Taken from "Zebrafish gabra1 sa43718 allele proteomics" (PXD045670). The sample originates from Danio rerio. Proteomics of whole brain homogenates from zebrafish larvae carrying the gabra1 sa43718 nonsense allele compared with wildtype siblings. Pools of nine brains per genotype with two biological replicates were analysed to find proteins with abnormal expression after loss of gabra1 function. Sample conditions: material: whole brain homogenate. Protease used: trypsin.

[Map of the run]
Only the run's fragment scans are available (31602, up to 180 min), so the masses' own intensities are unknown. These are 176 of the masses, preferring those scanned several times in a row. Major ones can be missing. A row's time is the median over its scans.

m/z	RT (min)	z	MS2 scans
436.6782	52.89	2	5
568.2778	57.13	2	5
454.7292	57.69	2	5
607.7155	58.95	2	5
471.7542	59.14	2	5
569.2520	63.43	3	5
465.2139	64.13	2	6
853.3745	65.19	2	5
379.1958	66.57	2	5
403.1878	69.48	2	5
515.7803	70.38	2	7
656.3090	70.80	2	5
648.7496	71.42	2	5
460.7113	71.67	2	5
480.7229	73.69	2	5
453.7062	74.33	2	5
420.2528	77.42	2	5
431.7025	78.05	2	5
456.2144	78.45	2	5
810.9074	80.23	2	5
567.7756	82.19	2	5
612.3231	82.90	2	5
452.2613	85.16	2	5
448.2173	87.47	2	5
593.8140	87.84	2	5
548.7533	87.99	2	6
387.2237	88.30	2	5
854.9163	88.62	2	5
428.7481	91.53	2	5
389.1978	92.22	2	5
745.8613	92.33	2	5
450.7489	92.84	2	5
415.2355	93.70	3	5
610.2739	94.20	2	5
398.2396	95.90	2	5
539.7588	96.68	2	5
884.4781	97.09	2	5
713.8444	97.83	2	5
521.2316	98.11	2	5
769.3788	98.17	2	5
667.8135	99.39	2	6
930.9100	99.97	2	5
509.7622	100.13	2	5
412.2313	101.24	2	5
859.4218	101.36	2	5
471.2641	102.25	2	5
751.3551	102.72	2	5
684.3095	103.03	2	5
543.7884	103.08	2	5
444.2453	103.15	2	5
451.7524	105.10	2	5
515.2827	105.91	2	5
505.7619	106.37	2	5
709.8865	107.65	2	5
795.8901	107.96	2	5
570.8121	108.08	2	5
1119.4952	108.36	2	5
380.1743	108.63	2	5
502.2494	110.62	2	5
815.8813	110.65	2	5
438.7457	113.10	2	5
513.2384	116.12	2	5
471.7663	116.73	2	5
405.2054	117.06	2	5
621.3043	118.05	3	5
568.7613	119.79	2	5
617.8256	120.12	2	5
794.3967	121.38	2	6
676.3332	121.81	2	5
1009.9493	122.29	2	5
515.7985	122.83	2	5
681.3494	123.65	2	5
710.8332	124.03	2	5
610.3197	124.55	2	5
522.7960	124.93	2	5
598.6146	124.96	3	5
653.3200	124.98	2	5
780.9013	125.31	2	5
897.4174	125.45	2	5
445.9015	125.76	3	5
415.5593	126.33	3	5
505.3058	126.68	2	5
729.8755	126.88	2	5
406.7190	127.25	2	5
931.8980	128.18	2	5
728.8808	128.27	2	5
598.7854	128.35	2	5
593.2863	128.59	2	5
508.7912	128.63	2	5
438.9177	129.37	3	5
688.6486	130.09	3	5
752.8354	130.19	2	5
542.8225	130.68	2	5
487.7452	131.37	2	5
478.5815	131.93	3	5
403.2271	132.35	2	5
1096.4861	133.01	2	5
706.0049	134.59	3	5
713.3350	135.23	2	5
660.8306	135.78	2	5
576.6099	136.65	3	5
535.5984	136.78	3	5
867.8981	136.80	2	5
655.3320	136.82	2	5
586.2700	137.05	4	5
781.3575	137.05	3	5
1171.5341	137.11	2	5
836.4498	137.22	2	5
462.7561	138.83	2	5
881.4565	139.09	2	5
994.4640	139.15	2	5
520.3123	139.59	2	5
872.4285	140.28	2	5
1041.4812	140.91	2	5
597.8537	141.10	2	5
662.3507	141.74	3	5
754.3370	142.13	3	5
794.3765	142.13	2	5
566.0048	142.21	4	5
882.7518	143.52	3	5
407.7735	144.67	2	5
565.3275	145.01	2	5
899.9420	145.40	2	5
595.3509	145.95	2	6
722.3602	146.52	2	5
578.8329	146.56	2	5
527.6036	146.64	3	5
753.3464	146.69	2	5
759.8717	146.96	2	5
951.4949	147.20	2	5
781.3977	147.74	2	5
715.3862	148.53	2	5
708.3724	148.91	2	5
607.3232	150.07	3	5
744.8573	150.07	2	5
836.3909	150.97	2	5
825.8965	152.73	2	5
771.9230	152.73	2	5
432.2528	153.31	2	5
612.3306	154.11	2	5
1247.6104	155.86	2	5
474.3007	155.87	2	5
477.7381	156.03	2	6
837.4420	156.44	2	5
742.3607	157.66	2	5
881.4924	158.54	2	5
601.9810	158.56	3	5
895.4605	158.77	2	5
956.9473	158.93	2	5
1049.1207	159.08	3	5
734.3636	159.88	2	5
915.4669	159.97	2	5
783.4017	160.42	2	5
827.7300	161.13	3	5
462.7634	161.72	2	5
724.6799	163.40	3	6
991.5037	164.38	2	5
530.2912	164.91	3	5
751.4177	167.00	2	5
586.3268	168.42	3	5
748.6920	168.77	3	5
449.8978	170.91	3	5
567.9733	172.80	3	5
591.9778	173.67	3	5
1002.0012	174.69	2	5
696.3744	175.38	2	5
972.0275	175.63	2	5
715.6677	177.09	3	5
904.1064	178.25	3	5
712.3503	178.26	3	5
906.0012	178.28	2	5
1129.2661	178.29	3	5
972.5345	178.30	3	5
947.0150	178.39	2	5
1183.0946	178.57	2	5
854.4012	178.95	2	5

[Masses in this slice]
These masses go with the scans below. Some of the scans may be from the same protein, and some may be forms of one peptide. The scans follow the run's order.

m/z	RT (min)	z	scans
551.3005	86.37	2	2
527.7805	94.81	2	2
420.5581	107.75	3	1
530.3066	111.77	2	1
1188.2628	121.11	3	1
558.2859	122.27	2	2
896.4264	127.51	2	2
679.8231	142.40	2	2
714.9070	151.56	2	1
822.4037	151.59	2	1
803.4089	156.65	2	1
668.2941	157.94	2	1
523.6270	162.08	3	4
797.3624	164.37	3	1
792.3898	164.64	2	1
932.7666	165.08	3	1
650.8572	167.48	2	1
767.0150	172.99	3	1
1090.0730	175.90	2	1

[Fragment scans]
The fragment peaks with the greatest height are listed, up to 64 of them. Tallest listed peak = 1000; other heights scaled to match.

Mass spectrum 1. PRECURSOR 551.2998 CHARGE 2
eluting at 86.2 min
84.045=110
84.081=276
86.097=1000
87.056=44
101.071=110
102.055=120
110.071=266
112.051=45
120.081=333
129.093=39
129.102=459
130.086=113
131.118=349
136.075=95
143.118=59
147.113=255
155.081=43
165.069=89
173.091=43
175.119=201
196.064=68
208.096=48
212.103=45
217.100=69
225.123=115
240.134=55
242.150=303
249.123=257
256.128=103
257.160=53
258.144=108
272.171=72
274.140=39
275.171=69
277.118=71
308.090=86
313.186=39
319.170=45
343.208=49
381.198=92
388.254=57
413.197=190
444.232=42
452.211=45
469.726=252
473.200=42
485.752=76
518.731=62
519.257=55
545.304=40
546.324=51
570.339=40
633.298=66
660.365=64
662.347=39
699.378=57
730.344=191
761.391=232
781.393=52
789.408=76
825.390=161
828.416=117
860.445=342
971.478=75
Candidate: LQAENSALQK (prob. 0.99)
Source protein: GRIP1-associated protein 1 (gripap1, B0UYE9)
What each peak is:
84.045=110 <imm(E-H2O)>
84.081=276 <imm(K-NH3)>
86.097=1000 <imm(L/I)>
87.056=44 <imm(N)>
101.071=110 <imm(Q)>
102.055=120 <imm(E)>
110.071=266 <?>
112.051=45 <?>
120.081=333 <?>
129.093=39 <?>
129.102=459 <y1-H2O>
130.086=113 <y1-NH3>
131.118=349 <?>
136.075=95 <?>
143.118=59 <?>
147.113=255 <y1>
155.081=43 <?>
165.069=89 <?>
173.091=43 <?>
175.119=201 <?>
196.064=68 <?>
208.096=48 <?>
212.103=45 <?>
217.100=69 <?>
225.123=115 <b2-NH3>
240.134=55 <?>
242.150=303 <b2>
249.123=257 <?>
256.128=103 <?>
257.160=53 <y2-H2O>
258.144=108 <y2-NH3>
272.171=72 <?>
274.140=39 <?>
275.171=69 <y2>
277.118=71 <?>
308.090=86 <?>
313.186=39 <b3>
319.170=45 <?>
343.208=49 <?>
381.198=92 <?>
388.254=57 <y3>
413.197=190 <?>
444.232=42 <?>
452.211=45 <?>
469.726=252 <?>
473.200=42 <?>
485.752=76 <y9-H2O++>
518.731=62 <?>
519.257=55 <?>
545.304=40 <?>
546.324=51 <y5>
570.339=40 <?>
633.298=66 <?>
660.365=64 <y6>
662.347=39 <?>
699.378=57 <?>
730.344=191 <?>
761.391=232 <?>
781.393=52 <?>
789.408=76 <y7>
825.390=161 <?>
828.416=117 <?>
860.445=342 <y8>
971.478=75 <y9-NH3>
Likely also present: M[Oxidation]QEENLAPR/2 at m/z 552.26, with y1 175.119, y2 272.171, y3 343.208, y5 570.339, y6 699.378, y7 828.416

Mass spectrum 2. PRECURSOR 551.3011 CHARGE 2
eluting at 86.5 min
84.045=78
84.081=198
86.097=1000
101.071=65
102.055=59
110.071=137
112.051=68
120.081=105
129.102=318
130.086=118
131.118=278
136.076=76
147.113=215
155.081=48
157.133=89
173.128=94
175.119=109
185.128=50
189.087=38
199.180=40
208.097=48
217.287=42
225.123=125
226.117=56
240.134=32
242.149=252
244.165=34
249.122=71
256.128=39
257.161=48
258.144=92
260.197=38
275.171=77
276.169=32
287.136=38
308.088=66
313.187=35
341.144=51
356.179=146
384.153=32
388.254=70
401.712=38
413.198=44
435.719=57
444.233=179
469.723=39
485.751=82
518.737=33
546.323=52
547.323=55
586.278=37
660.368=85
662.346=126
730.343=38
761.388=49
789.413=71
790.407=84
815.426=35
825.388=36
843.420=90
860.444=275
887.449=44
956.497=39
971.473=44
The same precursor as scan 1 and at about the same time. Recurring here: that scan's b3, y1, y2, y3, y5, y6, y7 and y8.
Candidate: LQAENSALQK (prob. 0.99)
Source protein: GRIP1-associated protein 1 (gripap1, B0UYE9)
What each peak is:
84.045=78 <imm(E-H2O)>
84.081=198 <imm(K-NH3)>
86.097=1000 <imm(L/I)>
101.071=65 <imm(Q)>
102.055=59 <imm(E)>
110.071=137 <?>
112.051=68 <?>
120.081=105 <?>
129.102=318 <y1-H2O>
130.086=118 <y1-NH3>
131.118=278 <?>
136.076=76 <?>
147.113=215 <y1>
155.081=48 <?>
157.133=89 <int AL-CO>
173.128=94 <?>
175.119=109 <?>
185.128=50 <int AL>
189.087=38 <?>
199.180=40 <?>
208.097=48 <?>
217.287=42 <?>
225.123=125 <b2-NH3>
226.117=56 <?>
240.134=32 <?>
242.149=252 <b2>
244.165=34 <?>
249.122=71 <?>
256.128=39 <?>
257.161=48 <y2-H2O>
258.144=92 <y2-NH3>
260.197=38 <?>
275.171=77 <y2>
276.169=32 <?>
287.136=38 <?>
308.088=66 <?>
313.187=35 <b3>
341.144=51 <?>
356.179=146 <?>
384.153=32 <?>
388.254=70 <y3>
401.712=38 <?>
413.198=44 <?>
435.719=57 <?>
444.233=179 <?>
469.723=39 <?>
485.751=82 <y9-H2O++>
518.737=33 <?>
546.323=52 <y5>
547.323=55 <?>
586.278=37 <?>
660.368=85 <y6>
662.346=126 <?>
730.343=38 <?>
761.388=49 <?>
789.413=71 <y7>
790.407=84 <?>
815.426=35 <?>
825.388=36 <?>
843.420=90 <y8-NH3>
860.444=275 <y8>
887.449=44 <?>
956.497=39 <?>
971.473=44 <y9-NH3>

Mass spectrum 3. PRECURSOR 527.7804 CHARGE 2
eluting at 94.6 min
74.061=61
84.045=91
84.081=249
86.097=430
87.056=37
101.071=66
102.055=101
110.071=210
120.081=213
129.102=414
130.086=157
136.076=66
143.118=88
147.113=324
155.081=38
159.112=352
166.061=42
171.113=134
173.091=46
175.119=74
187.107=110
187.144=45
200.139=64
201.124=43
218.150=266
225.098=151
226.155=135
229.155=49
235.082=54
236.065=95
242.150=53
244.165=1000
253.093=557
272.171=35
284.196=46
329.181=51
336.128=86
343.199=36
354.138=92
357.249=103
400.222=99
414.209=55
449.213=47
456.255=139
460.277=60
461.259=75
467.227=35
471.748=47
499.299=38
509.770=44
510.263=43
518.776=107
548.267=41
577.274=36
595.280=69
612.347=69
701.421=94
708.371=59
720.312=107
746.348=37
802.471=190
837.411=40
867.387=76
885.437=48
Candidate: DHTLQLEAK (prob. 0.99)
Source protein: GRIP1-associated protein 1 (gripap1, B0UYE9)
What each peak is:
74.061=61 <imm(T)>
84.045=91 <imm(E-H2O)>
84.081=249 <imm(K-NH3)>
86.097=430 <imm(L/I)>
87.056=37 <?>
101.071=66 <imm(Q)>
102.055=101 <imm(E)>
110.071=210 <imm(H)>
120.081=213 <?>
129.102=414 <y1-H2O>
130.086=157 <y1-NH3>
136.076=66 <?>
143.118=88 <?>
147.113=324 <y1>
155.081=38 <?>
159.112=352 <?>
166.061=42 <?>
171.113=134 <?>
173.091=46 <?>
175.119=74 <?>
187.107=110 <?>
187.144=45 <?>
200.139=64 <y2-H2O>
201.124=43 <y2-NH3>
218.150=266 <y2>
225.098=151 <a2>
226.155=135 <?>
229.155=49 <?>
235.082=54 <b2-H2O>
236.065=95 <?>
242.150=53 <int LQ>
244.165=1000 <?>
253.093=557 <b2>
272.171=35 <?>
284.196=46 <?>
329.181=51 <y3-H2O>
336.128=86 <b3-H2O>
343.199=36 <int TLQ>
354.138=92 <b3>
357.249=103 <?>
400.222=99 <?>
414.209=55 <?>
449.213=47 <b4-H2O>
456.255=139 <?>
460.277=60 <y4>
461.259=75 <y8-H2O++>
467.227=35 <b4>
471.748=47 <?>
499.299=38 <?>
509.770=44 <?>
510.263=43 <?>
518.776=107 <parent-H2O++>
548.267=41 <?>
577.274=36 <b5-H2O>
595.280=69 <b5>
612.347=69 <?>
701.421=94 <y6>
708.371=59 <b6>
720.312=107 <?>
746.348=37 <?>
802.471=190 <y7>
837.411=40 <b7>
867.387=76 <?>
885.437=48 <?>

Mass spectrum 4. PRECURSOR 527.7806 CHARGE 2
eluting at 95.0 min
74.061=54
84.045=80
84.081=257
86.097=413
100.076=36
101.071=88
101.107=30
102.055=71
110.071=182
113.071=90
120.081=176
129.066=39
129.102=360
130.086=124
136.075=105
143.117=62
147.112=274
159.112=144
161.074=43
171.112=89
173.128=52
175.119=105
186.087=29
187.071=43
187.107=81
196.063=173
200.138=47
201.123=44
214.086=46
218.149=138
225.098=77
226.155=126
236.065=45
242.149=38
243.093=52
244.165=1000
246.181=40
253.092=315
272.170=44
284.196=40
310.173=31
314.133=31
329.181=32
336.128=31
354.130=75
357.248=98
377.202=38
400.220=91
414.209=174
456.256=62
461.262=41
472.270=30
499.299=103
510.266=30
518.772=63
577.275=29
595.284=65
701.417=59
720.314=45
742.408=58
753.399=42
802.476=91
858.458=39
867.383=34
The same precursor as scan 3 and at about the same time. The peaks in common include that scan's b2, b5, y1, y2 and y6.
Candidate: DHTLQLEAK (prob. 0.99)
Source protein: GRIP1-associated protein 1 (gripap1, B0UYE9)
What each peak is:
74.061=54 <imm(T)>
84.045=80 <imm(E-H2O)>
84.081=257 <imm(K-NH3)>
86.097=413 <imm(L/I)>
100.076=36 <?>
101.071=88 <imm(Q)>
101.107=30 <imm(K)>
102.055=71 <imm(E)>
110.071=182 <imm(H)>
113.071=90 <?>
120.081=176 <?>
129.066=39 <?>
129.102=360 <y1-H2O>
130.086=124 <y1-NH3>
136.075=105 <?>
143.117=62 <?>
147.112=274 <y1>
159.112=144 <?>
161.074=43 <?>
171.112=89 <?>
173.128=52 <?>
175.119=105 <?>
186.087=29 <?>
187.071=43 <?>
187.107=81 <?>
196.063=173 <?>
200.138=47 <y2-H2O>
201.123=44 <y2-NH3>
214.086=46 <?>
218.149=138 <y2>
225.098=77 <a2>
226.155=126 <?>
236.065=45 <?>
242.149=38 <?>
243.093=52 <?>
244.165=1000 <?>
246.181=40 <?>
253.092=315 <b2>
272.170=44 <?>
284.196=40 <?>
310.173=31 <?>
314.133=31 <?>
329.181=32 <y3-H2O>
336.128=31 <b3-H2O>
354.130=75 <?>
357.248=98 <?>
377.202=38 <?>
400.220=91 <?>
414.209=174 <?>
456.256=62 <?>
461.262=41 <y8-H2O++>
472.270=30 <?>
499.299=103 <?>
510.266=30 <?>
518.772=63 <parent-H2O++>
577.275=29 <b5-H2O>
595.284=65 <b5>
701.417=59 <y6>
720.314=45 <?>
742.408=58 <?>
753.399=42 <?>
802.476=91 <?>
858.458=39 <?>
867.383=34 <?>

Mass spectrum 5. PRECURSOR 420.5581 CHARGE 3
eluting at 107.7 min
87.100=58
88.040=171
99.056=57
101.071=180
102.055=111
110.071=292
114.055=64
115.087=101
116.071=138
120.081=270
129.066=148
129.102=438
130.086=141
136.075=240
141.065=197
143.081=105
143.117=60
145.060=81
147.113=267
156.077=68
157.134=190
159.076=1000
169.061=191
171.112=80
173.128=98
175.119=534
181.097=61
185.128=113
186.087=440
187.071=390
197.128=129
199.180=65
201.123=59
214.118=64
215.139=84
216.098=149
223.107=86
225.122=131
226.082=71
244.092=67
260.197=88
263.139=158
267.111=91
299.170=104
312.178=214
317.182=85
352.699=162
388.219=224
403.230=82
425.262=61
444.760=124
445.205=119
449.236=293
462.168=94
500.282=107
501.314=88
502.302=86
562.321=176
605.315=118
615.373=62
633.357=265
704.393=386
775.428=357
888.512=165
Candidate: DAGQLAAALHHR (prob. 0.99)
Source protein: Ran-binding protein 3 (ranbp3b, Q6PCR4)
What each peak is:
87.100=58 <?>
88.040=171 <a1>
99.056=57 <?>
101.071=180 <imm(Q)>
102.055=111 <?>
110.071=292 <imm(H)>
114.055=64 <?>
115.087=101 <int AA-CO>
116.071=138 <?>
120.081=270 <?>
129.066=148 <int AG>
129.102=438 <?>
130.086=141 <?>
136.075=240 <?>
141.065=197 <?>
143.081=105 <int AA>
143.117=60 <?>
145.060=81 <?>
147.113=267 <?>
156.077=68 <?>
157.134=190 <int LA-CO>
159.076=1000 <a2>
169.061=191 <b2-H2O>
171.112=80 <?>
173.128=98 <?>
175.119=534 <y1>
181.097=61 <?>
185.128=113 <int LA>
186.087=440 <int GQ>
187.071=390 <b2>
197.128=129 <?>
199.180=65 <?>
201.123=59 <?>
214.118=64 <int AAA>
215.139=84 <?>
216.098=149 <a3>
223.107=86 <?>
225.122=131 <y3++>
226.082=71 <b3-H2O>
244.092=67 <b3>
260.197=88 <?>
263.139=158 <?>
267.111=91 <?>
299.170=104 <int GQL>
312.178=214 <y2>
317.182=85 <y5++>
352.699=162 <y6++>
388.219=224 <y7++>
403.230=82 <?>
425.262=61 <?>
444.760=124 <y8++>
445.205=119 <?>
449.236=293 <y3>
462.168=94 <?>
500.282=107 <y9-NH3++>
501.314=88 <?>
502.302=86 <?>
562.321=176 <y4>
605.315=118 <?>
615.373=62 <?>
633.357=265 <y5>
704.393=386 <y6>
775.428=357 <y7>
888.512=165 <y8>

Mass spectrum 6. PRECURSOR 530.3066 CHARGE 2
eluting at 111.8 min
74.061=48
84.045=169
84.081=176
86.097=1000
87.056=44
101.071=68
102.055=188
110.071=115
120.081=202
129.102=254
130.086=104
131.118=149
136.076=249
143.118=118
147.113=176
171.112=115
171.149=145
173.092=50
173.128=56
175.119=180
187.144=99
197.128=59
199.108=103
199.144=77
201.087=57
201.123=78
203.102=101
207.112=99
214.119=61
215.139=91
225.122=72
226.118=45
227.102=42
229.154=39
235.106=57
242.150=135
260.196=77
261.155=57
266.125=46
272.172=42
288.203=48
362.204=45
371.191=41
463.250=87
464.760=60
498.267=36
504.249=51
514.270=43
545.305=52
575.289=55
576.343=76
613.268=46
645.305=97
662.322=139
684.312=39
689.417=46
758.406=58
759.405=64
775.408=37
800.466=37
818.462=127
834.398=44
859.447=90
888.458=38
Candidate: LQEILTNTK (prob. 0.99)
Source protein: GRIP1-associated protein 1 (gripap1, B0UYE9)
What each peak is:
74.061=48 <imm(T)>
84.045=169 <imm(E-H2O)>
84.081=176 <imm(K-NH3)>
86.097=1000 <imm(L/I)>
87.056=44 <imm(N)>
101.071=68 <imm(Q)>
102.055=188 <imm(E)>
110.071=115 <?>
120.081=202 <?>
129.102=254 <y1-H2O>
130.086=104 <y1-NH3>
131.118=149 <?>
136.076=249 <?>
143.118=118 <?>
147.113=176 <y1>
171.112=115 <?>
171.149=145 <?>
173.092=50 <?>
173.128=56 <?>
175.119=180 <?>
187.144=99 <?>
197.128=59 <?>
199.108=103 <?>
199.144=77 <?>
201.087=57 <?>
201.123=78 <?>
203.102=101 <?>
207.112=99 <?>
214.119=61 <?>
215.139=91 <?>
225.122=72 <b2-NH3>
226.118=45 <?>
227.102=42 <?>
229.154=39 <?>
235.106=57 <?>
242.150=135 <b2>
260.196=77 <?>
261.155=57 <?>
266.125=46 <?>
272.172=42 <?>
288.203=48 <?>
362.204=45 <y3>
371.191=41 <b3>
463.250=87 <y4>
464.760=60 <y8-H2O++>
498.267=36 <?>
504.249=51 <?>
514.270=43 <?>
545.305=52 <?>
575.289=55 <?>
576.343=76 <?>
613.268=46 <?>
645.305=97 <?>
662.322=139 <?>
684.312=39 <?>
689.417=46 <y6>
758.406=58 <?>
759.405=64 <?>
775.408=37 <?>
800.466=37 <?>
818.462=127 <y7>
834.398=44 <?>
859.447=90 <?>
888.458=38 <?>
Likely also present: HQAFEAELSANQSR/3 at m/z 529.92, with y1 175.119, b2 266.125, y4 504.249, y5 575.289, b5 613.268, y6 662.322, b6 684.312, y7 775.408

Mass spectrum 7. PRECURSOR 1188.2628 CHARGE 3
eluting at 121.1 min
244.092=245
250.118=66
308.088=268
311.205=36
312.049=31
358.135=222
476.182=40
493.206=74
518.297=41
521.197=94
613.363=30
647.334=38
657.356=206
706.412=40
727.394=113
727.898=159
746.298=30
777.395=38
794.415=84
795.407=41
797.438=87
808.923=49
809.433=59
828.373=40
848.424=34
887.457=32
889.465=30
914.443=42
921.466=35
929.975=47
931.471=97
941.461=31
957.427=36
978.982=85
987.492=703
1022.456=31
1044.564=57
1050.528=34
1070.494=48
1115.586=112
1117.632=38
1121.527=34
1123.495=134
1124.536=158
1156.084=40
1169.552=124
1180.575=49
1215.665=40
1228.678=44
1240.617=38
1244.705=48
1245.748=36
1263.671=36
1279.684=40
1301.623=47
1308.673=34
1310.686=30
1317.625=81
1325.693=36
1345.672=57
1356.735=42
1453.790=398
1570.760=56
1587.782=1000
Candidate: none found

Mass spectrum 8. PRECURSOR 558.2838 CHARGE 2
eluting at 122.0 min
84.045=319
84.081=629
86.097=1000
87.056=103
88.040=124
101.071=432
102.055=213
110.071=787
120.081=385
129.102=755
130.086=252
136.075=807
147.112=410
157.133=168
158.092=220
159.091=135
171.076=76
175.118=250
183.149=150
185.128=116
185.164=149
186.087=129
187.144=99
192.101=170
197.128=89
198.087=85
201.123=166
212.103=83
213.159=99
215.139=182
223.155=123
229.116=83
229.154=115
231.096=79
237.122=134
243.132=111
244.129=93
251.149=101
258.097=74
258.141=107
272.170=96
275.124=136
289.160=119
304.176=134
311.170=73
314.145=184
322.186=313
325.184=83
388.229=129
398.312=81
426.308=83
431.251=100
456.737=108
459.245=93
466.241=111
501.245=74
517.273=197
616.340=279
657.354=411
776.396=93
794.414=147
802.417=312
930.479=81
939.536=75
Candidate: NAQWVEVGGR (prob. 0.99)
Source protein: Pterin-4-alpha-carbinolamine dehydratase (pcbd1, Q6PBI6)
What each peak is:
84.045=319 <imm(E-H2O)>
84.081=629 <?>
86.097=1000 <?>
87.056=103 <a1>
88.040=124 <?>
101.071=432 <imm(Q)>
102.055=213 <imm(E)>
110.071=787 <?>
120.081=385 <?>
129.102=755 <?>
130.086=252 <?>
136.075=807 <?>
147.112=410 <?>
157.133=168 <?>
158.092=220 <a2>
159.091=135 <imm(W)>
171.076=76 <?>
175.118=250 <y1>
183.149=150 <?>
185.128=116 <?>
185.164=149 <?>
186.087=129 <b2>
187.144=99 <?>
192.101=170 <?>
197.128=89 <?>
198.087=85 <?>
201.123=166 <?>
212.103=83 <?>
213.159=99 <?>
215.139=182 <?>
223.155=123 <?>
229.116=83 <?>
229.154=115 <?>
231.096=79 <?>
237.122=134 <?>
243.132=111 <?>
244.129=93 <?>
251.149=101 <?>
258.097=74 <?>
258.141=107 <?>
272.170=96 <?>
275.124=136 <?>
289.160=119 <y3>
304.176=134 <?>
311.170=73 <?>
314.145=184 <b3>
322.186=313 <?>
325.184=83 <?>
388.229=129 <y4>
398.312=81 <?>
426.308=83 <?>
431.251=100 <?>
456.737=108 <y8-H2O++>
459.245=93 <?>
466.241=111 <?>
501.245=74 <?>
517.273=197 <y5>
616.340=279 <y6>
657.354=411 <?>
776.396=93 <?>
794.414=147 <?>
802.417=312 <y7>
930.479=81 <y8>
939.536=75 <?>

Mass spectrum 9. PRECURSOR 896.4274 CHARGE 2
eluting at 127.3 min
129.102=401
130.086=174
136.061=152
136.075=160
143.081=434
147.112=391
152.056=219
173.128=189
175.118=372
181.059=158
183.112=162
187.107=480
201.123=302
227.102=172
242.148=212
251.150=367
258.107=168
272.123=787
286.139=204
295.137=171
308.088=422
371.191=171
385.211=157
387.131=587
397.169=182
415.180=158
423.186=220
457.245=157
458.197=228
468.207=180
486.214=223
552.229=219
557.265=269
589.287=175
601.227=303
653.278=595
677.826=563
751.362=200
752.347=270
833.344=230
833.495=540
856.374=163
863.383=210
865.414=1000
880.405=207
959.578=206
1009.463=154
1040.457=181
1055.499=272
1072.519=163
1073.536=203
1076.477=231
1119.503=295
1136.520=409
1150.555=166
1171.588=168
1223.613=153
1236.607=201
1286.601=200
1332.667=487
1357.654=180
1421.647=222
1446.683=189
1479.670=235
Candidate: AAEVDAVQQQVTEM[Oxidation]EK (prob. 0.99)
Source protein: GRIP1-associated protein 1 (gripap1, B0UYE9)
What each peak is:
129.102=401 <y1-H2O>
130.086=174 <y1-NH3>
136.061=152 <?>
136.075=160 <?>
143.081=434 <b2>
147.112=391 <y1>
152.056=219 <?>
173.128=189 <?>
175.118=372 <?>
181.059=158 <?>
183.112=162 <?>
187.107=480 <?>
201.123=302 <?>
227.102=172 <?>
242.148=212 <?>
251.150=367 <?>
258.107=168 <?>
272.123=787 <b3>
286.139=204 <int VDA>
295.137=171 <?>
308.088=422 <?>
371.191=171 <b4>
385.211=157 <?>
387.131=587 <?>
397.169=182 <?>
415.180=158 <int AEVD>
423.186=220 <y3>
457.245=157 <?>
458.197=228 <?>
468.207=180 <b5-H2O>
486.214=223 <b5>
552.229=219 <y4>
557.265=269 <?>
589.287=175 <?>
601.227=303 <?>
653.278=595 <y5>
677.826=563 <?>
751.362=200 <?>
752.347=270 <y6>
833.344=230 <?>
833.495=540 <?>
856.374=163 <?>
863.383=210 <y7-NH3>
865.414=1000 <?>
880.405=207 <y7>
959.578=206 <?>
1009.463=154 <?>
1040.457=181 <?>
1055.499=272 <?>
1072.519=163 <y9-CH4SO>
1073.536=203 <?>
1076.477=231 <?>
1119.503=295 <y9-NH3>
1136.520=409 <y9>
1150.555=166 <?>
1171.588=168 <y10-CH4SO>
1223.613=153 <?>
1236.607=201 <?>
1286.601=200 <?>
1332.667=487 <?>
1357.654=180 <y12-CH4SO>
1421.647=222 <y12>
1446.683=189 <?>
1479.670=235 <?>

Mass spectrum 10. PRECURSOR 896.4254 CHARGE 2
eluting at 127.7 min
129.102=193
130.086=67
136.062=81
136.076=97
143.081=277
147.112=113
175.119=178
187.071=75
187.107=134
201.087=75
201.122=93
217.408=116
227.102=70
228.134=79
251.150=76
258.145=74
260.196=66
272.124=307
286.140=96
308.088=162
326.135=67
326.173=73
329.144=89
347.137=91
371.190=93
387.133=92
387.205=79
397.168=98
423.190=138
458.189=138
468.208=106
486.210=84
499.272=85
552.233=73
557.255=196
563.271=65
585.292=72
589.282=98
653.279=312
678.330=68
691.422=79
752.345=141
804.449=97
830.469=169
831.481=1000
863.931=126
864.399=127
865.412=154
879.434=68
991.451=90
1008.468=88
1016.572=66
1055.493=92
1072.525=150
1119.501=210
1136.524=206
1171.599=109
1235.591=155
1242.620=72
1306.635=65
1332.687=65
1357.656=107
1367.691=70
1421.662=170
Same precursor as scan 9 and at about the same time. The peaks in common include scan 9's b4, y1, y3, y4, y5, y6, y9 and y12.
Candidate: AAEVDAVQQQVTEM[Oxidation]EK (prob. 0.99)
Source protein: GRIP1-associated protein 1 (gripap1, B0UYE9)
What each peak is:
129.102=193 <y1-H2O>
130.086=67 <y1-NH3>
136.062=81 <?>
136.076=97 <?>
143.081=277 <b2>
147.112=113 <y1>
175.119=178 <?>
187.071=75 <?>
187.107=134 <?>
201.087=75 <?>
201.122=93 <?>
217.408=116 <?>
227.102=70 <?>
228.134=79 <?>
251.150=76 <?>
258.145=74 <y2-H2O>
260.196=66 <?>
272.124=307 <b3>
286.140=96 <int VDA>
308.088=162 <?>
326.135=67 <?>
326.173=73 <?>
329.144=89 <?>
347.137=91 <?>
371.190=93 <b4>
387.133=92 <?>
387.205=79 <?>
397.168=98 <?>
423.190=138 <y3>
458.189=138 <?>
468.208=106 <b5-H2O>
486.210=84 <?>
499.272=85 <?>
552.233=73 <y4>
557.255=196 <b6>
563.271=65 <?>
585.292=72 <?>
589.282=98 <y5-CH4SO>
653.279=312 <y5>
678.330=68 <?>
691.422=79 <?>
752.345=141 <y6>
804.449=97 <?>
830.469=169 <?>
831.481=1000 <?>
863.931=126 <?>
864.399=127 <?>
865.412=154 <?>
879.434=68 <?>
991.451=90 <?>
1008.468=88 <y8>
1016.572=66 <?>
1055.493=92 <?>
1072.525=150 <y9-CH4SO>
1119.501=210 <y9-NH3>
1136.524=206 <y9>
1171.599=109 <y10-CH4SO>
1235.591=155 <y10>
1242.620=72 <?>
1306.635=65 <y11>
1332.687=65 <?>
1357.656=107 <y12-CH4SO>
1367.691=70 <?>
1421.662=170 <y12>

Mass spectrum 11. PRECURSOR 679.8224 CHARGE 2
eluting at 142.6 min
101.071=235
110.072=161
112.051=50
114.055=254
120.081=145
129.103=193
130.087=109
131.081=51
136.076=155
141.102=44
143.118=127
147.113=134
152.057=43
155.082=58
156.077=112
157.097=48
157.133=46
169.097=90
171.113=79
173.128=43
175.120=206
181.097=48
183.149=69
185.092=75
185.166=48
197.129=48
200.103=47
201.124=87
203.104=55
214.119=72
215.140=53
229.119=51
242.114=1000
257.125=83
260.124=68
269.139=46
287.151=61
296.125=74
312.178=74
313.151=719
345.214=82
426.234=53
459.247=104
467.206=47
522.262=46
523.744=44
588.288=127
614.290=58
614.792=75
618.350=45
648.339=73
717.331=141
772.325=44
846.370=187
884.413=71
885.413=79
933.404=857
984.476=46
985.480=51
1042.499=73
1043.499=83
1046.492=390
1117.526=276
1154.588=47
Candidate: [Acetyl]-AQALSEEEFHR (prob. 0.99)
Source protein: GRIP1-associated protein 1 (gripap1, B0UYE9)
What each peak is:
101.071=235 <imm(Q)>
110.072=161 <imm(H)>
112.051=50 <?>
114.055=254 <b1>
120.081=145 <imm(F)>
129.103=193 <?>
130.087=109 <?>
131.081=51 <?>
136.076=155 <?>
141.102=44 <?>
143.118=127 <?>
147.113=134 <?>
152.057=43 <?>
155.082=58 <?>
156.077=112 <?>
157.097=48 <?>
157.133=46 <?>
169.097=90 <?>
171.113=79 <?>
173.128=43 <int LS-CO>
175.120=206 <y1>
181.097=48 <?>
183.149=69 <?>
185.092=75 <?>
185.166=48 <?>
197.129=48 <?>
200.103=47 <int QA>
201.124=87 <int LS>
203.104=55 <?>
214.119=72 <a2>
215.140=53 <?>
229.119=51 <?>
242.114=1000 <b2>
257.125=83 <?>
260.124=68 <?>
269.139=46 <?>
287.151=61 <?>
296.125=74 <b3-NH3>
312.178=74 <y2>
313.151=719 <b3>
345.214=82 <?>
426.234=53 <b4>
459.247=104 <y3>
467.206=47 <y7++>
522.262=46 <?>
523.744=44 <y8++>
588.288=127 <y4>
614.290=58 <y10-H2O++>
614.792=75 <y10-H2O++ iso1>
618.350=45 <?>
648.339=73 <?>
717.331=141 <y5>
772.325=44 <?>
846.370=187 <y6>
884.413=71 <?>
885.413=79 <?>
933.404=857 <y7>
984.476=46 <?>
985.480=51 <?>
1042.499=73 <?>
1043.499=83 <?>
1046.492=390 <y8>
1117.526=276 <y9>
1154.588=47 <?>

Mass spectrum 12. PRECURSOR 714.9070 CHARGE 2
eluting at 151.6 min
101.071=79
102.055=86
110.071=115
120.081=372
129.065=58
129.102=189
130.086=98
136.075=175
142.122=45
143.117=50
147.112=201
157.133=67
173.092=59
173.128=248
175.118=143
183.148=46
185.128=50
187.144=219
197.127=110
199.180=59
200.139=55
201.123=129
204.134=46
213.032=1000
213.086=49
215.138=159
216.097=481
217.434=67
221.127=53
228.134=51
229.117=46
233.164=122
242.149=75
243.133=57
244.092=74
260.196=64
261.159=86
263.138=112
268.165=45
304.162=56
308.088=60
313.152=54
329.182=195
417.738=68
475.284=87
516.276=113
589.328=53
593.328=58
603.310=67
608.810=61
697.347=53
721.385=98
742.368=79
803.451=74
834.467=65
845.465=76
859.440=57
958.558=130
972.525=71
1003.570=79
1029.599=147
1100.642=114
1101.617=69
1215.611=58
Candidate: TNLAALEQIQTVK (prob. 0.99)
Source protein: GRIP1-associated protein 1 (gripap1, B0UYE9)
What each peak is:
101.071=79 <imm(Q)>
102.055=86 <imm(E)>
110.071=115 <?>
120.081=372 <?>
129.065=58 <?>
129.102=189 <y1-H2O>
130.086=98 <y1-NH3>
136.075=175 <?>
142.122=45 <?>
143.117=50 <?>
147.112=201 <y1>
157.133=67 <?>
173.092=59 <?>
173.128=248 <?>
175.118=143 <?>
183.148=46 <?>
185.128=50 <?>
187.144=219 <?>
197.127=110 <?>
199.180=59 <?>
200.139=55 <?>
201.123=129 <?>
204.134=46 <?>
213.032=1000 <?>
213.086=49 <?>
215.138=159 <?>
216.097=481 <b2>
217.434=67 <?>
221.127=53 <?>
228.134=51 <?>
229.117=46 <?>
233.164=122 <?>
242.149=75 <?>
243.133=57 <?>
244.092=74 <?>
260.196=64 <?>
261.159=86 <?>
263.138=112 <?>
268.165=45 <?>
304.162=56 <?>
308.088=60 <?>
313.152=54 <?>
329.182=195 <b3>
417.738=68 <?>
475.284=87 <y4>
516.276=113 <?>
589.328=53 <?>
593.328=58 <?>
603.310=67 <?>
608.810=61 <?>
697.347=53 <?>
721.385=98 <?>
742.368=79 <?>
803.451=74 <?>
834.467=65 <?>
845.465=76 <y7>
859.440=57 <?>
958.558=130 <y8>
972.525=71 <?>
1003.570=79 <?>
1029.599=147 <y9>
1100.642=114 <y10>
1101.617=69 <?>
1215.611=58 <?>

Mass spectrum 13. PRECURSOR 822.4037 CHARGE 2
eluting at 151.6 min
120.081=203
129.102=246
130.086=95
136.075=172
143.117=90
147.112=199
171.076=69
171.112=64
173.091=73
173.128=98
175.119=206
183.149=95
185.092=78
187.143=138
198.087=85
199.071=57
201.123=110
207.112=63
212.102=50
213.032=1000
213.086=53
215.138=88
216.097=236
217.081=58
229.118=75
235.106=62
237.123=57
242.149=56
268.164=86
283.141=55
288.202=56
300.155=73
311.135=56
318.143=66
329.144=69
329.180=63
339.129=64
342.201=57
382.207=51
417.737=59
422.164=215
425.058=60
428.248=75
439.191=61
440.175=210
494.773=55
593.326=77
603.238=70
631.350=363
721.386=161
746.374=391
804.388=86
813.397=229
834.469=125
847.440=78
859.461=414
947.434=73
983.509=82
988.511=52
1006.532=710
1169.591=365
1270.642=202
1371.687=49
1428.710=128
Candidate: QSGTTYFIDTNQLR (prob. 0.99)
Source protein: Actin-like protein 6A (actl6a, A0A8M2BD91)
What each peak is:
120.081=203 <imm(F)>
129.102=246 <?>
130.086=95 <?>
136.075=172 <imm(Y)>
143.117=90 <?>
147.112=199 <?>
171.076=69 <?>
171.112=64 <?>
173.091=73 <?>
173.128=98 <?>
175.119=206 <y1>
183.149=95 <?>
185.092=78 <?>
187.143=138 <?>
198.087=85 <b2-H2O>
199.071=57 <b2-NH3>
201.123=110 <int ID-CO>
207.112=63 <?>
212.102=50 <?>
213.032=1000 <?>
213.086=53 <?>
215.138=88 <?>
216.097=236 <b2>
217.081=58 <int DT>
229.118=75 <int ID>
235.106=62 <?>
237.123=57 <?>
242.149=56 <int QL>
268.164=86 <?>
283.141=55 <int YF-CO>
288.202=56 <y2>
300.155=73 <?>
311.135=56 <int YF>
318.143=66 <?>
329.144=69 <?>
329.180=63 <?>
339.129=64 <?>
342.201=57 <?>
382.207=51 <?>
417.737=59 <?>
422.164=215 <?>
425.058=60 <?>
428.248=75 <?>
439.191=61 <?>
440.175=210 <?>
494.773=55 <?>
593.326=77 <?>
603.238=70 <?>
631.350=363 <y5>
721.386=161 <?>
746.374=391 <y6>
804.388=86 <?>
813.397=229 <parent-H2O++>
834.469=125 <?>
847.440=78 <?>
859.461=414 <y7>
947.434=73 <?>
983.509=82 <?>
988.511=52 <y8-H2O>
1006.532=710 <y8>
1169.591=365 <y9>
1270.642=202 <y10>
1371.687=49 <y11>
1428.710=128 <y12>

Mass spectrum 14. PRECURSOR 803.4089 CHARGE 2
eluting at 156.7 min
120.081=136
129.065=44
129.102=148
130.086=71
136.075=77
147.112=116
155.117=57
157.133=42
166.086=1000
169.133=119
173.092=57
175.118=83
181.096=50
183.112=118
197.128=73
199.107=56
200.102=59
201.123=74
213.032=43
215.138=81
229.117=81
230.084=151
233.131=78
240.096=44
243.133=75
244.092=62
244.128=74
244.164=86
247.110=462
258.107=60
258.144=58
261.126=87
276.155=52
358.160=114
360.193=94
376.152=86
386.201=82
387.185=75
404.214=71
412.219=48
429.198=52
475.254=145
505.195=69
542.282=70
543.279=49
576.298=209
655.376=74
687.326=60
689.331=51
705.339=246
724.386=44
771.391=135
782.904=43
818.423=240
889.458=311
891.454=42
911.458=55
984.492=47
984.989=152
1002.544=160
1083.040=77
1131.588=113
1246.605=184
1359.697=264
Candidate: VM[Oxidation]LDELAIETAQEK (prob. 0.99)
Source protein: GRIP1-associated protein 1 (gripap1, B0UYE9)
What each peak is:
120.081=136 <?>
129.065=44 <?>
129.102=148 <y1-H2O>
130.086=71 <y1-NH3>
136.075=77 <?>
147.112=116 <y1>
155.117=57 <?>
157.133=42 <?>
166.086=1000 <?>
169.133=119 <?>
173.092=57 <int TA>
175.118=83 <?>
181.096=50 <?>
183.112=118 <b2-CH4SO>
197.128=73 <?>
199.107=56 <?>
200.102=59 <int AQ>
201.123=74 <int LD-CO>
213.032=43 <?>
215.138=81 <int EL-CO>
229.117=81 <int LD>
230.084=151 <?>
233.131=78 <int M[Oxidation]L-CO>
240.096=44 <int QE-H2O>
243.133=75 <int EL>
244.092=62 <?>
244.128=74 <?>
244.164=86 <?>
247.110=462 <b2>
258.107=60 <int QE>
258.144=58 <y2-H2O>
261.126=87 <int M[Oxidation]L>
276.155=52 <y2>
358.160=114 <int LDE>
360.193=94 <b3>
376.152=86 <int M[Oxidation]LD>
386.201=82 <y3-H2O>
387.185=75 <y3-NH3>
404.214=71 <y3>
412.219=48 <?>
429.198=52 <int DELA>
475.254=145 <y4>
505.195=69 <int M[Oxidation]LDE>
542.282=70 <?>
543.279=49 <?>
576.298=209 <y5>
655.376=74 <?>
687.326=60 <y6-H2O>
689.331=51 <?>
705.339=246 <y6>
724.386=44 <b7-CH4SO>
771.391=135 <?>
782.904=43 <?>
818.423=240 <y7>
889.458=311 <y8>
891.454=42 <?>
911.458=55 <?>
984.492=47 <?>
984.989=152 <?>
1002.544=160 <y9>
1083.040=77 <?>
1131.588=113 <y10>
1246.605=184 <y11>
1359.697=264 <y12>

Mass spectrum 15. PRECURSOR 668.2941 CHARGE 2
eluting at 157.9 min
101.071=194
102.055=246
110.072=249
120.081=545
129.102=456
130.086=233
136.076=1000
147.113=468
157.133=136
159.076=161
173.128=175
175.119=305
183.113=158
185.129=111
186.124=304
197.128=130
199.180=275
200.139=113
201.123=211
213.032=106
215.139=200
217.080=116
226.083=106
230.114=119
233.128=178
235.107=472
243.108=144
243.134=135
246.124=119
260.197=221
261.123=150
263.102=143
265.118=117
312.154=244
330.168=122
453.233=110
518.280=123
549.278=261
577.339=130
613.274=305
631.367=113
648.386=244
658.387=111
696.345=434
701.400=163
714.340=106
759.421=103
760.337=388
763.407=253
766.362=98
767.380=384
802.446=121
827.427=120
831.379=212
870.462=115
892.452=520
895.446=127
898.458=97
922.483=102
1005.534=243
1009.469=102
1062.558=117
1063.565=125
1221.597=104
Candidate: DFNQAFGFM[Oxidation]SR (prob. 0.99)
Source protein: Pterin-4-alpha-carbinolamine dehydratase (pcbd1, Q6PBI6)
What each peak is:
101.071=194 <imm(Q)>
102.055=246 <?>
110.072=249 <?>
120.081=545 <imm(F)>
129.102=456 <?>
130.086=233 <?>
136.076=1000 <?>
147.113=468 <?>
157.133=136 <?>
159.076=161 <?>
173.128=175 <?>
175.119=305 <y1>
183.113=158 <?>
185.129=111 <?>
186.124=304 <?>
197.128=130 <?>
199.180=275 <?>
200.139=113 <?>
201.123=211 <?>
213.032=106 <?>
215.139=200 <?>
217.080=116 <?>
226.083=106 <?>
230.114=119 <?>
233.128=178 <?>
235.107=472 <a2>
243.108=144 <?>
243.134=135 <?>
246.124=119 <?>
260.197=221 <?>
261.123=150 <?>
263.102=143 <b2>
265.118=117 <?>
312.154=244 <?>
330.168=122 <?>
453.233=110 <?>
518.280=123 <?>
549.278=261 <y5-CH4SO>
577.339=130 <?>
613.274=305 <y5>
631.367=113 <?>
648.386=244 <?>
658.387=111 <?>
696.345=434 <y6-CH4SO>
701.400=163 <?>
714.340=106 <?>
759.421=103 <?>
760.337=388 <y6>
763.407=253 <?>
766.362=98 <?>
767.380=384 <y7-CH4SO>
802.446=121 <?>
827.427=120 <?>
831.379=212 <y7>
870.462=115 <?>
892.452=520 <?>
895.446=127 <?>
898.458=97 <?>
922.483=102 <?>
1005.534=243 <?>
1009.469=102 <?>
1062.558=117 <?>
1063.565=125 <?>
1221.597=104 <?>

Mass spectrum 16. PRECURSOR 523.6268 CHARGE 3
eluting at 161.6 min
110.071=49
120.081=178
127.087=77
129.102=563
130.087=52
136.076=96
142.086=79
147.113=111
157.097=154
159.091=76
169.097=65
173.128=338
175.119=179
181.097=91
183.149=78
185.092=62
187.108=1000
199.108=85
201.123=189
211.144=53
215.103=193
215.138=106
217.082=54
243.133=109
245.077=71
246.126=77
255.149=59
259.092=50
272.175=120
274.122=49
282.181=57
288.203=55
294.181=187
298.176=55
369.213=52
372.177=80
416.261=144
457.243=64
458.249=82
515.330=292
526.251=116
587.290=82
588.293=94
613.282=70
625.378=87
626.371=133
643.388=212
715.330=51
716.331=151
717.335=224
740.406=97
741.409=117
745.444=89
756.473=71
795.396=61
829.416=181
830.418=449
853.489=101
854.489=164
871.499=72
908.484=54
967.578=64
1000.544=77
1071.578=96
Candidate: unidentified

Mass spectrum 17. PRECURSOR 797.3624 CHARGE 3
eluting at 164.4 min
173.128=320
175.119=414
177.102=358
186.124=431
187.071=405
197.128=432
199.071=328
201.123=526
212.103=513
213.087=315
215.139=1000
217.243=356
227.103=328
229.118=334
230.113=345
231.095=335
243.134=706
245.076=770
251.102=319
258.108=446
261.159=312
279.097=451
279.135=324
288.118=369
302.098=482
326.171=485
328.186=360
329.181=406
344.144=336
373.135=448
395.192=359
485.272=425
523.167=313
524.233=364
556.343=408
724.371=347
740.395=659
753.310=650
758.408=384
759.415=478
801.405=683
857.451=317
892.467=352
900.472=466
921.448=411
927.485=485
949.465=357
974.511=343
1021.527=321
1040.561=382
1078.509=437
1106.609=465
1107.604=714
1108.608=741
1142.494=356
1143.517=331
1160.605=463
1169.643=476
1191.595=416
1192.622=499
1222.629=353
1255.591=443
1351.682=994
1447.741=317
Candidate: AGEDYDEVAGKLEFLNDETM[Oxidation]K (prob. 0.90)
Source protein: Solute carrier family 8 member 4a isoform X1 (slc8a4a, A0A8M3B4U8)
What each peak is:
173.128=320 <?>
175.119=414 <?>
177.102=358 <?>
186.124=431 <?>
187.071=405 <?>
197.128=432 <?>
199.071=328 <?>
201.123=526 <?>
212.103=513 <?>
213.087=315 <?>
215.139=1000 <?>
217.243=356 <?>
227.103=328 <?>
229.118=334 <?>
230.113=345 <a3>
231.095=335 <?>
243.134=706 <?>
245.076=770 <?>
251.102=319 <?>
258.108=446 <b3>
261.159=312 <?>
279.097=451 <?>
279.135=324 <?>
288.118=369 <?>
302.098=482 <?>
326.171=485 <?>
328.186=360 <?>
329.181=406 <?>
344.144=336 <?>
373.135=448 <b4>
395.192=359 <y3>
485.272=425 <?>
523.167=313 <?>
524.233=364 <y4>
556.343=408 <?>
724.371=347 <?>
740.395=659 <?>
753.310=650 <y6>
758.408=384 <?>
759.415=478 <?>
801.405=683 <?>
857.451=317 <?>
892.467=352 <?>
900.472=466 <?>
921.448=411 <?>
927.485=485 <?>
949.465=357 <y8-CH4SO>
974.511=343 <?>
1021.527=321 <?>
1040.561=382 <?>
1078.509=437 <y9-CH4SO>
1106.609=465 <?>
1107.604=714 <?>
1108.608=741 <?>
1142.494=356 <y9>
1143.517=331 <?>
1160.605=463 <?>
1169.643=476 <?>
1191.595=416 <y10-CH4SO>
1192.622=499 <?>
1222.629=353 <?>
1255.591=443 <y10>
1351.682=994 <?>
1447.741=317 <y13-CH4SO>

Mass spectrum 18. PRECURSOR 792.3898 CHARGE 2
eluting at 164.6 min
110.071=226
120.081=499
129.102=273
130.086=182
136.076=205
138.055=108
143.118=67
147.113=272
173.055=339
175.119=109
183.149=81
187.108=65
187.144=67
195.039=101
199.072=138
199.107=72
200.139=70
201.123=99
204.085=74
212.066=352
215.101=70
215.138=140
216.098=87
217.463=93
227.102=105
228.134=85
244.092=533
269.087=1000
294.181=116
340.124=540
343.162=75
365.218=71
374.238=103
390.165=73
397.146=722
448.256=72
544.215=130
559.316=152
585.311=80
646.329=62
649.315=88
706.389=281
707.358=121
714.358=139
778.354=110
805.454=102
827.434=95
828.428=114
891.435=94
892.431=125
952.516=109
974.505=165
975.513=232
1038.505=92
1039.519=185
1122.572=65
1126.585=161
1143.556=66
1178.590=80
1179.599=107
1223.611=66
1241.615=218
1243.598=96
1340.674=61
Candidate: DGAVDSSFVFGQNIK (prob. 0.99)
Source protein: Ran-binding protein 3 (ranbp3b, Q6PCR4)
What each peak is:
110.071=226 <?>
120.081=499 <imm(F)>
129.102=273 <y1-H2O>
130.086=182 <y1-NH3>
136.076=205 <?>
138.055=108 <?>
143.118=67 <?>
147.113=272 <y1>
173.055=339 <b2>
175.119=109 <?>
183.149=81 <?>
187.108=65 <?>
187.144=67 <?>
195.039=101 <?>
199.072=138 <?>
199.107=72 <?>
200.139=70 <?>
201.123=99 <?>
204.085=74 <?>
212.066=352 <?>
215.101=70 <?>
215.138=140 <?>
216.098=87 <a3>
217.463=93 <?>
227.102=105 <?>
228.134=85 <int GAV>
244.092=533 <b3>
269.087=1000 <?>
294.181=116 <?>
340.124=540 <?>
343.162=75 <b4>
365.218=71 <?>
374.238=103 <y3>
390.165=73 <?>
397.146=722 <?>
448.256=72 <?>
544.215=130 <?>
559.316=152 <y5>
585.311=80 <?>
646.329=62 <?>
649.315=88 <?>
706.389=281 <y6>
707.358=121 <?>
714.358=139 <?>
778.354=110 <?>
805.454=102 <y7>
827.434=95 <?>
828.428=114 <?>
891.435=94 <?>
892.431=125 <?>
952.516=109 <y8>
974.505=165 <?>
975.513=232 <?>
1038.505=92 <?>
1039.519=185 <?>
1122.572=65 <?>
1126.585=161 <y10>
1143.556=66 <?>
1178.590=80 <?>
1179.599=107 <?>
1223.611=66 <y11-H2O>
1241.615=218 <y11>
1243.598=96 <?>
1340.674=61 <y12>

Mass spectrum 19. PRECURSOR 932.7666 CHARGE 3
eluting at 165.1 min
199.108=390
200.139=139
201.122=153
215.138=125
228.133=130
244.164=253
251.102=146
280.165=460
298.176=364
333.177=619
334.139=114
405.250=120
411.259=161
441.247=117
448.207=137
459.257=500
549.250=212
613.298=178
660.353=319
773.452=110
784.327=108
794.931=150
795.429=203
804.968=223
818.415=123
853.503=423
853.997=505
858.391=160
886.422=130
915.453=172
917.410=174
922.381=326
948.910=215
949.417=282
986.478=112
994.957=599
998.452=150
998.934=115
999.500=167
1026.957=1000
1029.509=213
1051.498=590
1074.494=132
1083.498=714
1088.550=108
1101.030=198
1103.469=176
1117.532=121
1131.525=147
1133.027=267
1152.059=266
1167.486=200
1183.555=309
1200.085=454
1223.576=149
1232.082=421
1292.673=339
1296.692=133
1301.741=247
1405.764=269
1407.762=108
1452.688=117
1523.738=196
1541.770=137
Candidate: ADFPTVIGVTLDREDGSTPM[Oxidation]ETDGEK (prob. 0.99)
Source protein: Actin-like protein 6A (actl6a, A0A8M2BD91)
What each peak is:
199.108=390 <?>
200.139=139 <?>
201.122=153 <?>
215.138=125 <?>
228.133=130 <?>
244.164=253 <?>
251.102=146 <?>
280.165=460 <int PTV-H2O>
298.176=364 <int PTV>
333.177=619 <y3>
334.139=114 <b3>
405.250=120 <?>
411.259=161 <int PTVI>
441.247=117 <?>
448.207=137 <y4>
459.257=500 <?>
549.250=212 <y5>
613.298=178 <b6-H2O>
660.353=319 <?>
773.452=110 <?>
784.327=108 <y14++>
794.931=150 <?>
795.429=203 <?>
804.968=223 <?>
818.415=123 <?>
853.503=423 <?>
853.997=505 <?>
858.391=160 <?>
886.422=130 <?>
915.453=172 <?>
917.410=174 <?>
922.381=326 <y8>
948.910=215 <y17++>
949.417=282 <y17++ iso1>
986.478=112 <b19++>
994.957=599 <y19-CH4SO++>
998.452=150 <y18++>
998.934=115 <?>
999.500=167 <?>
1026.957=1000 <y19++>
1029.509=213 <?>
1051.498=590 <b20-NH3++>
1074.494=132 <y20-H2O++>
1083.498=714 <y20++>
1088.550=108 <?>
1101.030=198 <y21-CH4SO++>
1103.469=176 <?>
1117.532=121 <?>
1131.525=147 <?>
1133.027=267 <y21++>
1152.059=266 <?>
1167.486=200 <y11>
1183.555=309 <y22++>
1200.085=454 <y23-CH4SO++>
1223.576=149 <?>
1232.082=421 <y23++>
1292.673=339 <?>
1296.692=133 <?>
1301.741=247 <?>
1405.764=269 <?>
1407.762=108 <?>
1452.688=117 <?>
1523.738=196 <?>
1541.770=137 <?>

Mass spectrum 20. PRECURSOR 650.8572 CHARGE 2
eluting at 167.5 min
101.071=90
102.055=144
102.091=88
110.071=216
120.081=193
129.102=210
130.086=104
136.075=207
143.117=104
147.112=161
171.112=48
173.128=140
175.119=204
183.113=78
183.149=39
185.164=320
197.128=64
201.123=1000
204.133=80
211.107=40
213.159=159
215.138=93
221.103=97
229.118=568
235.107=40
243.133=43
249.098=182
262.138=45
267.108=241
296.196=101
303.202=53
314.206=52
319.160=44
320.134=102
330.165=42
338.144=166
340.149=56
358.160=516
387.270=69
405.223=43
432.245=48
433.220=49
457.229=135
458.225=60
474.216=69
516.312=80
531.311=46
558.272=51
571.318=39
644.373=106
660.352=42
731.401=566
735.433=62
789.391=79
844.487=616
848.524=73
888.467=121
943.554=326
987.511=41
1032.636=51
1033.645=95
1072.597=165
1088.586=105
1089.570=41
Candidate: DLEVLSQEIVR (prob. 0.99)
Source protein: GRIP1-associated protein 1 (gripap1, B0UYE9)
What each peak is:
101.071=90 <imm(Q)>
102.055=144 <imm(E)>
102.091=88 <?>
110.071=216 <?>
120.081=193 <?>
129.102=210 <?>
130.086=104 <?>
136.075=207 <?>
143.117=104 <?>
147.112=161 <?>
171.112=48 <?>
173.128=140 <?>
175.119=204 <y1>
183.113=78 <?>
183.149=39 <?>
185.164=320 <int VL-CO>
197.128=64 <?>
201.123=1000 <a2>
204.133=80 <?>
211.107=40 <b2-H2O>
213.159=159 <int VL>
215.138=93 <int LE-CO>
221.103=97 <?>
229.118=568 <b2>
235.107=40 <?>
243.133=43 <int LE>
249.098=182 <?>
262.138=45 <?>
267.108=241 <?>
296.196=101 <?>
303.202=53 <?>
314.206=52 <?>
319.160=44 <?>
320.134=102 <?>
330.165=42 <a3>
338.144=166 <?>
340.149=56 <b3-H2O>
358.160=516 <b3>
387.270=69 <y3>
405.223=43 <?>
432.245=48 <?>
433.220=49 <?>
457.229=135 <b4>
458.225=60 <int LSQE>
474.216=69 <?>
516.312=80 <y4>
531.311=46 <?>
558.272=51 <?>
571.318=39 <?>
644.373=106 <y5>
660.352=42 <?>
731.401=566 <y6>
735.433=62 <?>
789.391=79 <?>
844.487=616 <y7>
848.524=73 <?>
888.467=121 <?>
943.554=326 <y8>
987.511=41 <?>
1032.636=51 <?>
1033.645=95 <?>
1072.597=165 <y9>
1088.586=105 <?>
1089.570=41 <?>

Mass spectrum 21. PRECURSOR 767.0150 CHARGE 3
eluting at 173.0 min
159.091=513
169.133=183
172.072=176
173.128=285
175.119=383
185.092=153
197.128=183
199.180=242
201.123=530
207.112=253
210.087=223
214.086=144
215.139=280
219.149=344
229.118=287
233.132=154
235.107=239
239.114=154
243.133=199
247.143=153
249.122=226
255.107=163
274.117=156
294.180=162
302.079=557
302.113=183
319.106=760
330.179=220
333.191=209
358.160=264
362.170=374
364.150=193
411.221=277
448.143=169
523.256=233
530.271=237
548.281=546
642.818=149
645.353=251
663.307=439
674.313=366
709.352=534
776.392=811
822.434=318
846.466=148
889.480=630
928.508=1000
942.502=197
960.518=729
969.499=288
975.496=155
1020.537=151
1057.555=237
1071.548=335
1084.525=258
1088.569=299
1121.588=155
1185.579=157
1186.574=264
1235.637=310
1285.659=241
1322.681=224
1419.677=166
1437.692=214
Candidate: NGM[Oxidation]IEDWDSFQAILDHTYK (prob. 0.99)
Source protein: Actin-like protein 6A (actl6a, A0A8M2BD91)
What each peak is:
159.091=513 <imm(W)>
169.133=183 <?>
172.072=176 <b2>
173.128=285 <?>
175.119=383 <?>
185.092=153 <?>
197.128=183 <?>
199.180=242 <?>
201.123=530 <?>
207.112=253 <?>
210.087=223 <?>
214.086=144 <?>
215.139=280 <?>
219.149=344 <?>
229.118=287 <?>
233.132=154 <?>
235.107=239 <?>
239.114=154 <?>
243.133=199 <?>
247.143=153 <?>
249.122=226 <?>
255.107=163 <b3-CH4SO>
274.117=156 <?>
294.180=162 <?>
302.079=557 <b3-NH3>
302.113=183 <?>
319.106=760 <b3>
330.179=220 <?>
333.191=209 <?>
358.160=264 <int IED>
362.170=374 <?>
364.150=193 <?>
411.221=277 <y3>
448.143=169 <?>
523.256=233 <?>
530.271=237 <y4-H2O>
548.281=546 <y4>
642.818=149 <?>
645.353=251 <?>
663.307=439 <y5>
674.313=366 <?>
709.352=534 <?>
776.392=811 <y6>
822.434=318 <?>
846.466=148 <?>
889.480=630 <y7>
928.508=1000 <?>
942.502=197 <y8-H2O>
960.518=729 <y8>
969.499=288 <?>
975.496=155 <?>
1020.537=151 <?>
1057.555=237 <?>
1071.548=335 <y9-NH3>
1084.525=258 <?>
1088.569=299 <y9>
1121.588=155 <?>
1185.579=157 <?>
1186.574=264 <?>
1235.637=310 <y10>
1285.659=241 <?>
1322.681=224 <y11>
1419.677=166 <y12-H2O>
1437.692=214 <y12>

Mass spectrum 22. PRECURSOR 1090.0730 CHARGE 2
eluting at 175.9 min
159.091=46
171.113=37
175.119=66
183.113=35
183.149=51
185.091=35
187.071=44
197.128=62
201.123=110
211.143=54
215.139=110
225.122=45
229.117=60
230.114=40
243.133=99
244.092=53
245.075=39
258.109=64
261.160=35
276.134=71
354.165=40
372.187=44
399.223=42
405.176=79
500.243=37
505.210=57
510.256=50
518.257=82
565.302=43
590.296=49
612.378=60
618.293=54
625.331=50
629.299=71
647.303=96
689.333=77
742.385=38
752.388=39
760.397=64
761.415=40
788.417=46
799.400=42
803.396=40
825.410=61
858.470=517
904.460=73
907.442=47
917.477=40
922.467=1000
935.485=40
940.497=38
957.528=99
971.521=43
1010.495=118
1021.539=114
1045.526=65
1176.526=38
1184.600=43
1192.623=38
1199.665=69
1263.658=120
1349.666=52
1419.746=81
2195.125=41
Candidate: ELFQELGVEIVPPYM[Oxidation]IASK (prob. 0.99)
Source protein: Actin-like protein 6A (actl6a, A0A8M2BD91)
What each peak is:
159.091=46 <?>
171.113=37 <int LG>
175.119=66 <?>
183.113=35 <?>
183.149=51 <?>
185.091=35 <?>
187.071=44 <?>
197.128=62 <int VP>
201.123=110 <int VE-CO>
211.143=54 <?>
215.139=110 <a2>
225.122=45 <b2-H2O>
229.117=60 <int VE>
230.114=40 <int QE-CO>
243.133=99 <b2>
244.092=53 <?>
245.075=39 <?>
258.109=64 <int QE>
261.160=35 <int LF>
276.134=71 <int FQ>
354.165=40 <?>
372.187=44 <b3-H2O>
399.223=42 <int ELGV>
405.176=79 <int FQE>
500.243=37 <b4-H2O>
505.210=57 <int PPYM[Oxidation]>
510.256=50 <?>
518.257=82 <b4>
565.302=43 <y5>
590.296=49 <?>
612.378=60 <?>
618.293=54 <int PPYM[Oxidation]I>
625.331=50 <?>
629.299=71 <b5-H2O>
647.303=96 <b5>
689.333=77 <int PPYM[Oxidation]IA>
742.385=38 <b6-H2O>
752.388=39 <?>
760.397=64 <b6>
761.415=40 <y7-CH4SO>
788.417=46 <?>
799.400=42 <b7-H2O>
803.396=40 <?>
825.410=61 <y7>
858.470=517 <y8-CH4SO>
904.460=73 <y8-H2O>
907.442=47 <?>
917.477=40 <?>
922.467=1000 <y8>
935.485=40 <?>
940.497=38 <?>
957.528=99 <?>
971.521=43 <?>
1010.495=118 <?>
1021.539=114 <y9>
1045.526=65 <b9>
1176.526=38 <?>
1184.600=43 <?>
1192.623=38 <?>
1199.665=69 <y11-CH4SO>
1263.658=120 <y11>
1349.666=52 <?>
1419.746=81 <y13>
2195.125=41 <?>

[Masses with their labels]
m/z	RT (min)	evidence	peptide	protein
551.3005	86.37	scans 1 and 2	LQAENSALQK	gripap1
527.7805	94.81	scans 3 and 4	DHTLQLEAK	gripap1
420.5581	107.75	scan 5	DAGQLAAALHHR	ranbp3b
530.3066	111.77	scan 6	LQEILTNTK	gripap1
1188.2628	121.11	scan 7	unassigned	-
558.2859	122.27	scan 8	NAQWVEVGGR	pcbd1
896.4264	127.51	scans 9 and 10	AAEVDAVQQQVTEM[Oxidation]EK	gripap1
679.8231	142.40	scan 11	[Acetyl]-AQALSEEEFHR	gripap1
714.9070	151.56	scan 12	TNLAALEQIQTVK	gripap1
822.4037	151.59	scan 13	QSGTTYFIDTNQLR	actl6a
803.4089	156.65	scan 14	VM[Oxidation]LDELAIETAQEK	gripap1
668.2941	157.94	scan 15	DFNQAFGFM[Oxidation]SR	pcbd1
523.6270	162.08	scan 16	unassigned	-
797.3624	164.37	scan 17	AGEDYDEVAGKLEFLNDETM[Oxidation]K	slc8a4a
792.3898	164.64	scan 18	DGAVDSSFVFGQNIK	ranbp3b
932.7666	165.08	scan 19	ADFPTVIGVTLDREDGSTPM[Oxidation]ETDGEK	actl6a
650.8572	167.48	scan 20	DLEVLSQEIVR	gripap1
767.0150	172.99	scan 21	NGM[Oxidation]IEDWDSFQAILDHTYK	actl6a
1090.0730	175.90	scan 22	ELFQELGVEIVPPYM[Oxidation]IASK	actl6a

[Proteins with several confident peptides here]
- Scans 1, 2, 3, 4, 6, 9, 10, 11, 12, 14 and 20: 8 peptides of GRIP1-associated protein 1 (gripap1, B0UYE9). These scans cover residues 2-12, 142-151, 366-378, 457-470, 579-603, 658-666 and 842-852 of its 867 residues.
- Scans 5 and 18: 2 peptides of Ran-binding protein 3 (ranbp3b, Q6PCR4). These scans cover residues 207-221 and 448-459 of its 525 residues.
- Scans 8 and 15: 2 peptides of Pterin-4-alpha-carbinolamine dehydratase (pcbd1, Q6PBI6). These scans cover residues 22-31 and 42-52 of its 102 residues.
- Scans 13, 19, 21 and 22: 4 peptides of Actin-like protein 6A (actl6a, A0A8M2BD91). These scans cover residues 35-60, 63-76, 90-108 and 208-226 of its 455 residues.